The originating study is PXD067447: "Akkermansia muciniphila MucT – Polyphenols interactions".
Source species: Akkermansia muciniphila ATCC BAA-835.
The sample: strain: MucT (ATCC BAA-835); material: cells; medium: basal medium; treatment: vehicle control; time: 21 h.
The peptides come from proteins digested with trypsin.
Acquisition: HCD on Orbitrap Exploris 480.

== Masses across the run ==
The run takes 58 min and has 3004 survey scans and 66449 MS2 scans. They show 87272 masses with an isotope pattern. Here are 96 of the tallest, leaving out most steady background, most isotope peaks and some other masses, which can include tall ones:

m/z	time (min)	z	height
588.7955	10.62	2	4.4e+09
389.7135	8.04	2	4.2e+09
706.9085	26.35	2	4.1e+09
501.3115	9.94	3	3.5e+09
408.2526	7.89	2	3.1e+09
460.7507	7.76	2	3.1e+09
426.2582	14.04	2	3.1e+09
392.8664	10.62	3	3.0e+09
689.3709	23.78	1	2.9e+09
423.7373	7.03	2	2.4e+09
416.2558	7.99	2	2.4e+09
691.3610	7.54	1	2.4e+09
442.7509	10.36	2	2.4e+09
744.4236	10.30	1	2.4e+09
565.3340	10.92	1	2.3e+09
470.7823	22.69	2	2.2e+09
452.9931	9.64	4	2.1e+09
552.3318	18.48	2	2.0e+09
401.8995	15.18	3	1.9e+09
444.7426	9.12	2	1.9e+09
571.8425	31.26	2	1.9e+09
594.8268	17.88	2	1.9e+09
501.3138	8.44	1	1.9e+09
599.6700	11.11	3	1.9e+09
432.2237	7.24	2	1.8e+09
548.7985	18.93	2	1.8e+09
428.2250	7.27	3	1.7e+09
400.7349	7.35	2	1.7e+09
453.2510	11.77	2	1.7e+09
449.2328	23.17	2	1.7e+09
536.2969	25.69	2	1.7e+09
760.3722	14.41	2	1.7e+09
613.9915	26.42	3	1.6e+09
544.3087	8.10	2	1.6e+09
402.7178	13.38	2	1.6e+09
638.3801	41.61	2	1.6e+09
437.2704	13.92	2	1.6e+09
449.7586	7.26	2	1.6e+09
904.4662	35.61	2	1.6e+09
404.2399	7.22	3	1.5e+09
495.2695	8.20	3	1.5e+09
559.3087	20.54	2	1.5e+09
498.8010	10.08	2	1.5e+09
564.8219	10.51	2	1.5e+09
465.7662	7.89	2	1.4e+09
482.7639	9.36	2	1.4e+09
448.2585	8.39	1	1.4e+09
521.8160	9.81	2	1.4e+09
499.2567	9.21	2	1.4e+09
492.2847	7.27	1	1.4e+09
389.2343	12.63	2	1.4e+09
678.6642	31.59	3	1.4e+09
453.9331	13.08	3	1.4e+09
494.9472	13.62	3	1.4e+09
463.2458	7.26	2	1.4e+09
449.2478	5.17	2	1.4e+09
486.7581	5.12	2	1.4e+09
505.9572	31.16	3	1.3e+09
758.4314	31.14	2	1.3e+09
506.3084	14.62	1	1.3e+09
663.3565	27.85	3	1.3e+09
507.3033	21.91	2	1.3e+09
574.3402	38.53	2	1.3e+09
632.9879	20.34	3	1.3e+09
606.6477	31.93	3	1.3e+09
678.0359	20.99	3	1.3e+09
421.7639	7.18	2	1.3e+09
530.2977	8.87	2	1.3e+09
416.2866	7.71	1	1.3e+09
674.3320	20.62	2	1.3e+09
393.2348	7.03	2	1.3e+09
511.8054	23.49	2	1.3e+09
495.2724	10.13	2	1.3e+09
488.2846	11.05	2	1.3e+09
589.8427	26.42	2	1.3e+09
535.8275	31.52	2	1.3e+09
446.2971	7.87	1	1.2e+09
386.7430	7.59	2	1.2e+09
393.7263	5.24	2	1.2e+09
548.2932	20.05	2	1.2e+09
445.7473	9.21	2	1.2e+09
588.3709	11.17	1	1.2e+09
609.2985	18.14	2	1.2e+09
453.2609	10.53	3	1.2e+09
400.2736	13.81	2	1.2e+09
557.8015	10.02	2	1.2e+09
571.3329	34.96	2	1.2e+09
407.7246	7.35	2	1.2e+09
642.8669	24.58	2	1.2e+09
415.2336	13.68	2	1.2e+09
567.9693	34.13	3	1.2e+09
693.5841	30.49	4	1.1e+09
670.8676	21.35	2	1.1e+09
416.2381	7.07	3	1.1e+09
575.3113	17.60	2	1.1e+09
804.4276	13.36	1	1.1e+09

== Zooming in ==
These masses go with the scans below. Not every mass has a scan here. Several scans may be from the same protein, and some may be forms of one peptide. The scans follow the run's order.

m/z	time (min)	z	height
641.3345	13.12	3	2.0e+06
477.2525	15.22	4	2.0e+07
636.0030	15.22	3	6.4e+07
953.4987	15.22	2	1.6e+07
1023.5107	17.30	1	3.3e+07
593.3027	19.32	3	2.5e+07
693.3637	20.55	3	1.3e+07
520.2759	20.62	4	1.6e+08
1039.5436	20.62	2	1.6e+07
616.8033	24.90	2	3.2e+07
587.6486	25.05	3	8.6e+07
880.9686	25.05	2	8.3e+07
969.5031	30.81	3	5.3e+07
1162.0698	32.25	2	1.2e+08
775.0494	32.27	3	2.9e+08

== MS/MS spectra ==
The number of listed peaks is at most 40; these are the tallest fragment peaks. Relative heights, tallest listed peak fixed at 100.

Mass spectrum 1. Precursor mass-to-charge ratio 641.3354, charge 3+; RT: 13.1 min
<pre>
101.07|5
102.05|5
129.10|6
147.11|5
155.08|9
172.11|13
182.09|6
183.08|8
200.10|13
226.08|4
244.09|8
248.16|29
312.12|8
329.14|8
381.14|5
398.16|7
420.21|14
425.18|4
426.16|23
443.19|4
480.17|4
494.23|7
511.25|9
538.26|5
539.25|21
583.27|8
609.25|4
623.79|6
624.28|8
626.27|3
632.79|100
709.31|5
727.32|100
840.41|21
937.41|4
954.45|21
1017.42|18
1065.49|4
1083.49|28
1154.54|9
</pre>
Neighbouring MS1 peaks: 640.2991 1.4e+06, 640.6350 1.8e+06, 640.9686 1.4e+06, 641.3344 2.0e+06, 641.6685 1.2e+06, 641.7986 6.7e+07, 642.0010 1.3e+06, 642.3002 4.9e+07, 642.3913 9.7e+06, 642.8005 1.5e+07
Interpretation: KKM[Oxidation]TAEDSALVNEVKDK
Confidence: 60%
Could also be: something else, 40%
Source protein: Tetratricopeptide TPR_2 repeat protein (Amuc_0544, B2UP12), if the peptide is right
Peak labels:
| m/z | ion |
|---|---|
| 129.10 | b2^2 |
| 147.11 | y1 |
| 102.05 | immonium E |
Probable co-eluting peptide: QAENISGYGDTK/2 at m/z 641.80, with b2 200.10, y2 248.16, b3 329.14, y4 420.21, b4 443.19, y5 583.27, y7 727.32, y8 840.41, y9 954.45, y10 1083.49, y11 1154.54

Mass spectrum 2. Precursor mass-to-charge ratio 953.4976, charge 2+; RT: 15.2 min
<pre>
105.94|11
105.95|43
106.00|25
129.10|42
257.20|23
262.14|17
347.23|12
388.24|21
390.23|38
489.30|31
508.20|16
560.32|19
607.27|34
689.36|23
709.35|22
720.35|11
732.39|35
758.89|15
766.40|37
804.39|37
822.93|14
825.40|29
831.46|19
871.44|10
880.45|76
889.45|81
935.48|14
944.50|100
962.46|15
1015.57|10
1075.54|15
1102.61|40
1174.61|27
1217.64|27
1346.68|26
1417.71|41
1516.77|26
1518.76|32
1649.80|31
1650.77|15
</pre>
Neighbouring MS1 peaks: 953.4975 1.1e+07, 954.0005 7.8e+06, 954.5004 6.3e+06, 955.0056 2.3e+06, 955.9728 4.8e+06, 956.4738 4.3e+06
Interpretation: KKMTAEDSALVNEVKDK
Confidence: 99%
Source protein: Tetratricopeptide TPR_2 repeat protein (Amuc_0544, B2UP12)
Peak labels:
| m/z | ion |
|---|---|
| 944.50 | p-18^2 |
| 889.45 | y16^2 |
| 880.45 | b16^2 |
| 129.10 | y1-18 |
| 1417.71 | b13 |
| 1102.61 | y10 |
| 390.23 | y3 |
| 804.39 | b7 |
| 732.39 | y6 |
| 1518.76 | y14 |
| 1649.80 | y15 |
| 825.40 | y15^2 |
| 1174.61 | b11 |
| 1217.64 | y11 |
| 1346.68 | y12 |
| 1516.77 | b14 |
| 689.36 | b6 |
| 257.20 | b2 |
| 709.35 | b13^2 |
| 388.24 | b3 |
| 831.46 | y7 |
| 560.32 | b5 |
| 262.14 | y2 |
| 758.89 | b14^2 |
| 1075.54 | b10 |
| 962.46 | b9 |
| 822.93 | b15^2 |
| 1015.57 | y9 |
| 871.44 | b16-18^2 |

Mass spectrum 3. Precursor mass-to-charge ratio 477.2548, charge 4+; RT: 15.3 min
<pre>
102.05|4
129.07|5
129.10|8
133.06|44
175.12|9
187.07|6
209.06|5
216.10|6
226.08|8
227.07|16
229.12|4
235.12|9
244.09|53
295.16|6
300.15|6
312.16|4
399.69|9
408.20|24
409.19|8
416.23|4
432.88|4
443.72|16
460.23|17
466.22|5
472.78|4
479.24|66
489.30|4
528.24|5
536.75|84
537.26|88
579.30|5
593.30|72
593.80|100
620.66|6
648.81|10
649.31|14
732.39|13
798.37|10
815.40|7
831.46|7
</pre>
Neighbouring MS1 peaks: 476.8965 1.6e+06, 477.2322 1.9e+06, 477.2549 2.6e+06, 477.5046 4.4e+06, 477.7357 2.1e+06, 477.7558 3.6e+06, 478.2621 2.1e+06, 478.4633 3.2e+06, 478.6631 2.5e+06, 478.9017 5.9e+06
Interpretation: unidentified

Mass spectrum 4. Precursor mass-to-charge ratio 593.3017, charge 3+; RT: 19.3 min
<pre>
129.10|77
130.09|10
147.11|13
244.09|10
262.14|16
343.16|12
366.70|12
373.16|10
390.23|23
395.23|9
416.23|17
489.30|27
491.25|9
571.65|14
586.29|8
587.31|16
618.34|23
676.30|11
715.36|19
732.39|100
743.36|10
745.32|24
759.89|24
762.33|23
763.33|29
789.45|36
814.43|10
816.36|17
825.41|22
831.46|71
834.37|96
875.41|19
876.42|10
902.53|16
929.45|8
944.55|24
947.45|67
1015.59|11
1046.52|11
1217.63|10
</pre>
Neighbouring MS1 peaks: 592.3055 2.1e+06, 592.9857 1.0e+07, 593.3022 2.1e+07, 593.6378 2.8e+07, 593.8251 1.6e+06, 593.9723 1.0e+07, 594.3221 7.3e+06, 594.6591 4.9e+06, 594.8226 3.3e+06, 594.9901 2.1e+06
Compared with scan 2, this peptide measures about 128.10 Da lighter. Shared peaks include scan 2's y2, y3, y6, y7, y9, y11 and y15^2. Shifted by that mass: that scan's b7 to 676.30 (b6 here), b9 to 834.37 (b8 here), b10 to 947.45 (b9 here), b11 to 1046.52 (b10 here).
Interpretation: KMTAEDSALVNEVKDK
Confidence: 90%
Source protein: Tetratricopeptide TPR_2 repeat protein (Amuc_0544, B2UP12)
Peak labels:
| m/z | ion |
|---|---|
| 732.39 | y6 |
| 834.37 | b8 |
| 129.10 | y1-18 |
| 831.46 | y7 |
| 947.45 | b9 |
| 763.33 | b7 |
| 489.30 | y4 |
| 944.55 | y8 |
| 759.89 | y14^2 |
| 745.32 | b7-18 |
| 618.34 | y5 |
| 390.23 | y3 |
| 825.41 | y15^2 |
| 715.36 | y6-17 |
| 816.36 | b8-18 |
| 416.23 | y7^2 |
| 587.31 | p-18^3 |
| 262.14 | y2 |
| 147.11 | y1 |
| 366.70 | y6^2 |
| 343.16 | VNE internal |
| 1046.52 | b10 |
| 676.30 | b6 |
| 1015.59 | y9 |
| 814.43 | y7-17 |
| 373.16 | b7-18^2 |
| 244.09 | NE internal |
| 130.09 | y1-17 |
| 1217.63 | y11 |
| 929.45 | b9-18 |
Probable co-eluting peptide: KM[Oxidation]EEVEIIGIKDTQK/3 at m/z 592.99, with y4 491.25, b6 762.33, y7 789.45, y8 902.53

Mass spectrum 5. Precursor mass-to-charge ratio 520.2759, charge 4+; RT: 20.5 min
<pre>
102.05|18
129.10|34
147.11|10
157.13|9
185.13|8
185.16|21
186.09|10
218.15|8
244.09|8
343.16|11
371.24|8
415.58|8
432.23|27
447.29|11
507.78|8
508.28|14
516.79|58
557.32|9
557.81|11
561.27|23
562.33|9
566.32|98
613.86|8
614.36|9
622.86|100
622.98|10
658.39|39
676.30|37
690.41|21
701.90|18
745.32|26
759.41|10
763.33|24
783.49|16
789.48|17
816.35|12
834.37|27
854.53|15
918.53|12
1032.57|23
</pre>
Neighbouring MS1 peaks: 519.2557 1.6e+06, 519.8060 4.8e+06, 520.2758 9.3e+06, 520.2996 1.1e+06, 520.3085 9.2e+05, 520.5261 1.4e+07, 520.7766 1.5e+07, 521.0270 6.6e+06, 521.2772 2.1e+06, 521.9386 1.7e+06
Against scan 4, this peptide measures about 300.19 Da heavier. The peaks in common include scan 4's b6, b7, b8 and y1. Moved by the same mass, divided by the ion's charge: that scan's y3 to 690.41 (y6 here), y4 to 789.48 (y7 here), y5 to 918.53 (y8 here), y6 to 1032.57 (y9 here), y6^2 to 516.79 (y9^2 here).
Interpretation: KMTAEDSALVNEVKDKTAK
Confidence: 99%
Source protein: Tetratricopeptide TPR_2 repeat protein (Amuc_0544, B2UP12)
Peak labels:
| m/z | ion |
|---|---|
| 622.86 | y11^2 |
| 566.32 | y10^2 |
| 516.79 | y9^2 |
| 658.39 | y12^2 |
| 676.30 | b6 |
| 129.10 | y1-18 |
| 834.37 | b8 |
| 432.23 | b4 |
| 745.32 | b7-18 |
| 763.33 | b7 |
| 1032.57 | y9 |
| 561.27 | b5 |
| 690.41 | y6 |
| 102.05 | immonium E |
| 701.90 | y13^2 |
| 789.48 | y7 |
| 508.28 | y9-17^2 |
| 816.35 | b8-18 |
| 918.53 | y8 |
| 447.29 | y4 |
| 343.16 | VNE internal |
| 557.81 | y10-17^2 |
| 759.41 | y14^2 |
| 147.11 | y1 |
| 614.36 | y11-18^2 iso1 |
| 157.13 | AL-28 internal |
| 557.32 | y10-18^2 |
| 507.78 | y9-18^2 |
| 613.86 | y11-18^2 |
| 185.13 | AL internal |
| 244.09 | NE internal |
| 415.58 | y11^3 |
| 218.15 | y2 |

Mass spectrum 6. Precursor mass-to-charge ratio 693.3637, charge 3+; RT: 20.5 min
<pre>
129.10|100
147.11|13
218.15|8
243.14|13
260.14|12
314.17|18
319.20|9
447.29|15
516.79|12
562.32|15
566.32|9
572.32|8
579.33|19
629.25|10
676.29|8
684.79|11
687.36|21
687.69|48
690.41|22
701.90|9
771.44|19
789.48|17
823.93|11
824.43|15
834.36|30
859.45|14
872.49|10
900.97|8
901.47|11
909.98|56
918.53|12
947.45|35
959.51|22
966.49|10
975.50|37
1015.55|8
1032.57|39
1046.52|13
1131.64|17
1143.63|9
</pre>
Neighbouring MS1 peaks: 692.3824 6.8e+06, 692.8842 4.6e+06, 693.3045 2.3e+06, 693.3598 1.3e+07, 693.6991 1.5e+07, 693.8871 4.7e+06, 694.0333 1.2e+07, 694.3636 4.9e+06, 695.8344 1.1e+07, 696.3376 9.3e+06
Same neutral mass as scan 5, in a different charge state and at about the same time. Shared peaks include that scan's y4, y6, y7, y8, y9, y9^2, y10^2 and y13^2.
Interpretation: KMTAEDSALVNEVKDKTAK
Confidence: 99%
Source protein: Tetratricopeptide TPR_2 repeat protein (Amuc_0544, B2UP12)
Peak labels:
| m/z | ion |
|---|---|
| 129.10 | y1-18 |
| 909.98 | y17^2 |
| 687.69 | p-17^3 |
| 1032.57 | y9 |
| 975.50 | y18^2 |
| 947.45 | b9 |
| 834.36 | b8 |
| 690.41 | y6 |
| 687.36 | p-18^3 |
| 789.48 | y7 |
| 1131.64 | y10 |
| 562.32 | y5 |
| 824.43 | y15^2 iso1 |
| 447.29 | y4 |
| 859.45 | y16^2 |
| 147.11 | y1 |
| 1046.52 | b10 |
| 918.53 | y8 |
| 516.79 | y9^2 |
| 260.14 | b2 |
| 901.47 | y17-17^2 |
| 823.93 | y15^2 |
| 966.49 | b18^2 |
| 319.20 | y3 |
| 701.90 | y13^2 |
| 566.32 | y10^2 |
| 1015.55 | y9-17 |
| 218.15 | y2 |
| 676.29 | b6 |
| 900.97 | y17-18^2 |
Probable co-eluting peptide: LEALSTPELREK/2 at m/z 693.39, with b3 314.17, y6 771.44, y7 872.49, y8 959.51, y10 1143.63

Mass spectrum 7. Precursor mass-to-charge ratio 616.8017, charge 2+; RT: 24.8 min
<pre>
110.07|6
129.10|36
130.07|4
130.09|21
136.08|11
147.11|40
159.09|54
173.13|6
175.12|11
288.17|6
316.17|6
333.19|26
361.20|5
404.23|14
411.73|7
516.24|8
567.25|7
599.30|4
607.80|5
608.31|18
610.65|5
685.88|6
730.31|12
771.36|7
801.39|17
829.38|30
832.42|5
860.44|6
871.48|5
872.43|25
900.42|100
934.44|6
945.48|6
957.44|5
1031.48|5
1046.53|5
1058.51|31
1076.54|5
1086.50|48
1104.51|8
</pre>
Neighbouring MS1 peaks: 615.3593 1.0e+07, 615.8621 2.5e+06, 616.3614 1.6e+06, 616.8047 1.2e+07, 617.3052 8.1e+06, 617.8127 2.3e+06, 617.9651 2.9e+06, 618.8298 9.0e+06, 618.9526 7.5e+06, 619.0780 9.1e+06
Interpretation: [Gln->pyro-Glu]-QPSDRYVAWK
Confidence: 90%
Source protein: Tetratricopeptide TPR_2 repeat protein (Amuc_0544, B2UP12)
Peak labels:
| m/z | ion |
|---|---|
| 900.42 | b8 |
| 159.09 | immonium W |
| 1086.50 | b9 |
| 147.11 | y1 |
| 129.10 | y1-18 |
| 1058.51 | a9 |
| 829.38 | b7 |
| 333.19 | y2 |
| 872.43 | a8 |
| 130.09 | y1-17 |
| 801.39 | a7 |
| 404.23 | y3 |
| 730.31 | b6 |
| 136.08 | immonium Y |
| 567.25 | b5 |
| 411.73 | y6^2 |
| 316.17 | y2-17 |
| 607.80 | p-18^2 |

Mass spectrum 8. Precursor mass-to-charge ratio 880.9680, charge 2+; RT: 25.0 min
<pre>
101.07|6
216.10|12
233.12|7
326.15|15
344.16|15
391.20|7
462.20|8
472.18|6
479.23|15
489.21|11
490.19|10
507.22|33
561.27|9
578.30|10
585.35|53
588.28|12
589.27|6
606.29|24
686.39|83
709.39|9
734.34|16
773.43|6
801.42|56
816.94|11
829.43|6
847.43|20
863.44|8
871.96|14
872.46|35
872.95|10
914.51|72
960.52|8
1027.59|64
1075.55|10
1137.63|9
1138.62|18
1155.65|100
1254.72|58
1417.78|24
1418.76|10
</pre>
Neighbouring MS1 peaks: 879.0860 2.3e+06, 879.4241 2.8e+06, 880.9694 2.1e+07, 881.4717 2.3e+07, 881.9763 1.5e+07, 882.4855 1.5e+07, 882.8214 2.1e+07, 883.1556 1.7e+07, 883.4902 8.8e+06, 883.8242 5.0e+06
Interpretation: AGSQYVQLLDTPANRK
Confidence: 99%
Source protein: Tetratricopeptide TPR_2 repeat protein (Amuc_0544, B2UP12)
Peak labels:
| m/z | ion |
|---|---|
| 1155.65 | y10 |
| 686.39 | y6 |
| 914.51 | y8 |
| 1027.59 | y9 |
| 1254.72 | y11 |
| 801.42 | y7 |
| 585.35 | y5 |
| 872.46 | p-17^2 |
| 507.22 | b5 |
| 1417.78 | y12 |
| 606.29 | b6 |
| 847.43 | b8 |
| 1138.62 | y10-17 |
| 734.34 | b7 |
| 479.23 | a5 |
| 344.16 | b4 |
| 326.15 | b4-18 |
| 871.96 | p-18^2 |
| 588.28 | b6-18 |
| 216.10 | b3 |
| 816.94 | y14^2 |
| 489.21 | b5-18 |
| 490.19 | b5-17 |
| 1137.63 | y10-18 |
| 709.39 | y12^2 |
| 960.52 | b9 |
| 829.43 | b8-18 |
| 101.07 | a2 |
| 773.43 | y13^2 |

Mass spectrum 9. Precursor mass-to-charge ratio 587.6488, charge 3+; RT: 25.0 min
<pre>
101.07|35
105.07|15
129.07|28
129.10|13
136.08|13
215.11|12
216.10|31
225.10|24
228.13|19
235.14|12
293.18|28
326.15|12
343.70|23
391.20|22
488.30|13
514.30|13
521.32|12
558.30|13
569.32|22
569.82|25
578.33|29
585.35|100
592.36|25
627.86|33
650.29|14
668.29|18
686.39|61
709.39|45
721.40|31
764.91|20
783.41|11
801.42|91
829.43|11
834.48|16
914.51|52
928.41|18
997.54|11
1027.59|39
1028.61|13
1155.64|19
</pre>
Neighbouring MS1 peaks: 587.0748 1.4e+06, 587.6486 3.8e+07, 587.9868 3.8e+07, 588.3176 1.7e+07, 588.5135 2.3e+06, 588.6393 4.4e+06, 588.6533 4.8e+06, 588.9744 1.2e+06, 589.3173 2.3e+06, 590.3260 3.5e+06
Same neutral mass as scan 8, in a different charge state and at about the same time. The peaks in common include that scan's b3, y5, y6, y7, y8, y9, y10 and y12^2.
Interpretation: AGSQYVQLLDTPANRK
Confidence: 99%
Source protein: Tetratricopeptide TPR_2 repeat protein (Amuc_0544, B2UP12)
Peak labels:
| m/z | ion |
|---|---|
| 585.35 | y5 |
| 801.42 | y7 |
| 686.39 | y6 |
| 914.51 | y8 |
| 709.39 | y12^2 |
| 1027.59 | y9 |
| 101.07 | a2 |
| 627.86 | y11^2 |
| 216.10 | b3 |
| 578.33 | y10^2 |
| 293.18 | y5^2 |
| 129.07 | b2 |
| 569.82 | y10-17^2 |
| 343.70 | y6^2 |
| 391.20 | QYV internal |
| 569.32 | y10-18^2 |
| 764.91 | y13-17^2 |
| 1155.64 | y10 |
| 228.13 | VQ internal |
| 488.30 | y4 |
| 514.30 | y9^2 |
| 136.08 | immonium Y |
| 129.10 | y1-18 |
| 326.15 | b4-18 |
| 783.41 | y7-18 |
| 829.43 | b8-18 |
Probable co-eluting peptide: SHLENSPYLEAFKAR/3 at m/z 587.97, with b2 225.10, y4 521.32, y5 592.36, y6 721.40, y7 834.48, b8 928.41

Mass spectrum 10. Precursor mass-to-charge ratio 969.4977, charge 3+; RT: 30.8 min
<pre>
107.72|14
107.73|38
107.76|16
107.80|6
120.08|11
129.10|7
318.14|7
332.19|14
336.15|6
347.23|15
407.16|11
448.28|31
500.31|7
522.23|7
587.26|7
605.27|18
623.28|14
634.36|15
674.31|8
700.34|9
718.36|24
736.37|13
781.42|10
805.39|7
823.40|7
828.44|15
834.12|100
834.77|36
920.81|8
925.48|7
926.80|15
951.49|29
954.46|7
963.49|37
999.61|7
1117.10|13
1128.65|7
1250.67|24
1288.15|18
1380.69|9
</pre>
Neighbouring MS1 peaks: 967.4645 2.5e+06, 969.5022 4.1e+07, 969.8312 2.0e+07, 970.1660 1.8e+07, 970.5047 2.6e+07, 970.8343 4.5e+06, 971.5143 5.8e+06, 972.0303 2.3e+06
Interpretation: FGSDPAVSQERADIAAYEAAVRAAKGQK
Confidence: 60%
Could also be: something else, 40%
Source protein: Tetratricopeptide TPR_2 repeat protein (Amuc_0544, B2UP12), if the peptide is right
Peak labels:
| m/z | ion |
|---|---|
| 963.49 | p-18^3 |
| 1250.67 | y24^2 |
| 1288.15 | b25^2 |
| 332.19 | y3 |
| 1117.10 | y21^2 |
| 120.08 | immonium F |
| 407.16 | b4 |
| 1380.69 | b27^2 |
| 674.31 | b7 |
| 1128.65 | y11 |
| 500.31 | y10^2 |
| 954.46 | b18^2 |
| 129.10 | y1-18 |
| 999.61 | y10 |

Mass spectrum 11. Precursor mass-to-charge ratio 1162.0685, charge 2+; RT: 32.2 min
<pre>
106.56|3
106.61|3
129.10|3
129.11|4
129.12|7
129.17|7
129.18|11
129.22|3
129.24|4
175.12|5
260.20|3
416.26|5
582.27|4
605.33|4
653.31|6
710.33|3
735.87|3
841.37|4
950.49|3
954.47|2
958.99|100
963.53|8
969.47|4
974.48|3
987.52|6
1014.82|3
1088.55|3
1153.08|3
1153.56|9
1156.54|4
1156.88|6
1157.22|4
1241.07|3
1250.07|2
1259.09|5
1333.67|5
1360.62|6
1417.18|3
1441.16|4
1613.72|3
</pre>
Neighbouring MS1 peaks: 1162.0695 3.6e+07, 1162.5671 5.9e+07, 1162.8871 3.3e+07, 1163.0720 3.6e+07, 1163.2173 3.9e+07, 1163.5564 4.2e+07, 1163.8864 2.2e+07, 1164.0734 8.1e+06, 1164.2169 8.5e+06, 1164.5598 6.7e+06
Interpretation: FGSDPAVSQERADIAAYEAAVR
Confidence: 60%
Could also be: something else, 40%
Source protein: Tetratricopeptide TPR_2 repeat protein (Amuc_0544, B2UP12), if the peptide is right
Peak labels:
| m/z | ion |
|---|---|
| 958.99 | y18^2 |
| 1153.56 | p-17^2 |
| 963.53 | y9 |
| 1360.62 | b13 |
| 175.12 | y1 |
| 416.26 | y4 |
| 1156.54 | b11-18 |
| 950.49 | y18-17^2 |
| 1088.55 | y21^2 |
Probable co-eluting peptide: MALEHAGMKPEDIDYVNTHGTSTPLGDICEIK/3 at m/z 1162.55, with y2 260.20, b5 582.27, y5 605.33, b6 653.31, b7 710.33, b8 841.37, b9 969.47, y9 987.52, y13 1333.67

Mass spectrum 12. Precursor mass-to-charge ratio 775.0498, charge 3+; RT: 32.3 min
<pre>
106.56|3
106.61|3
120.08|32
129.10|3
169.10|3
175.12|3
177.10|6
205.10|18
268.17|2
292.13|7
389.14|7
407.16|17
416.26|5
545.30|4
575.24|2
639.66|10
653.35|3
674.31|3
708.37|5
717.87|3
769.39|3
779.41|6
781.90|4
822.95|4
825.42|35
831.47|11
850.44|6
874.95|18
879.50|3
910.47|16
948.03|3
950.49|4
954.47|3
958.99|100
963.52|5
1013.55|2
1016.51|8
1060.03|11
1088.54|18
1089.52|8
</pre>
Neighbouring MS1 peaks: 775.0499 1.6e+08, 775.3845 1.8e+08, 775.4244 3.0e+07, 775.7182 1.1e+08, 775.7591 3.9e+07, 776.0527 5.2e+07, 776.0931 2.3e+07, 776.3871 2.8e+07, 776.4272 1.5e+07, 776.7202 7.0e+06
Interpretation: FGSDPAVSQERADIAAYEAAVR
Confidence: 99%
Source protein: Tetratricopeptide TPR_2 repeat protein (Amuc_0544, B2UP12)
Peak labels:
| m/z | ion |
|---|---|
| 958.99 | y18^2 |
| 825.42 | y15^2 |
| 120.08 | immonium F |
| 874.95 | y16^2 |
| 205.10 | b2 |
| 1088.54 | y21^2 |
| 407.16 | b4 |
| 910.47 | y17^2 |
| 1060.03 | y20^2 |
| 1016.51 | y19^2 |
| 389.14 | b4-18 |
| 292.13 | b3 |
| 177.10 | a2 |
| 779.41 | y7 |
| 850.44 | y8 |
| 708.37 | y6 |
| 963.52 | y9 |
| 416.26 | y4 |
| 781.90 | y14^2 |
| 545.30 | y5 |
| 950.49 | y18-17^2 |
| 169.10 | PA internal |
| 175.12 | y1 |
| 653.35 | y12^2 |
| 674.31 | b7 |
| 717.87 | y13^2 |
| 268.17 | PAV internal |
| 575.24 | b6 |

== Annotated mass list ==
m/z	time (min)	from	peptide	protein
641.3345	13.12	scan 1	KKM[Oxidation]TAEDSALVNEVKDK (uncertain)	Tetratricopeptide TPR_2 repeat protein (B2UP12), if the peptide is right
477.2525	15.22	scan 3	unknown	-
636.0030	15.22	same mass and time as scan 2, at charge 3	KKMTAEDSALVNEVKDK	Tetratricopeptide TPR_2 repeat protein (B2UP12)
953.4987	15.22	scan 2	KKMTAEDSALVNEVKDK	Tetratricopeptide TPR_2 repeat protein (B2UP12)
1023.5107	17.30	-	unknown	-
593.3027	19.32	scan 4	KMTAEDSALVNEVKDK	Tetratricopeptide TPR_2 repeat protein (B2UP12)
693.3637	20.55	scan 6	KMTAEDSALVNEVKDKTAK	Tetratricopeptide TPR_2 repeat protein (B2UP12)
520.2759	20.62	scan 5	KMTAEDSALVNEVKDKTAK	Tetratricopeptide TPR_2 repeat protein (B2UP12)
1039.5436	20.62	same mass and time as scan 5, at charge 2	KMTAEDSALVNEVKDKTAK	Tetratricopeptide TPR_2 repeat protein (B2UP12)
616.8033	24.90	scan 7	[Gln->pyro-Glu]-QPSDRYVAWK	Tetratricopeptide TPR_2 repeat protein (B2UP12)
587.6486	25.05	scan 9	AGSQYVQLLDTPANRK	Tetratricopeptide TPR_2 repeat protein (B2UP12)
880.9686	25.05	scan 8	AGSQYVQLLDTPANRK	Tetratricopeptide TPR_2 repeat protein (B2UP12)
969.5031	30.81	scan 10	FGSDPAVSQERADIAAYEAAVRAAKGQK (uncertain)	Tetratricopeptide TPR_2 repeat protein (B2UP12), if the peptide is right
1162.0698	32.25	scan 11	FGSDPAVSQERADIAAYEAAVR (uncertain)	Tetratricopeptide TPR_2 repeat protein (B2UP12), if the peptide is right
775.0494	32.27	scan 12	FGSDPAVSQERADIAAYEAAVR	Tetratricopeptide TPR_2 repeat protein (B2UP12)

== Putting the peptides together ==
- Scans 2, 4, 5, 6, 7, 8, 9 and 12: 6 peptides of Tetratricopeptide TPR_2 repeat protein (Amuc_0544, B2UP12). These scans cover residues 1005-1071 of its 1077 residues. Scans 1, 10 and 11 may belong here too.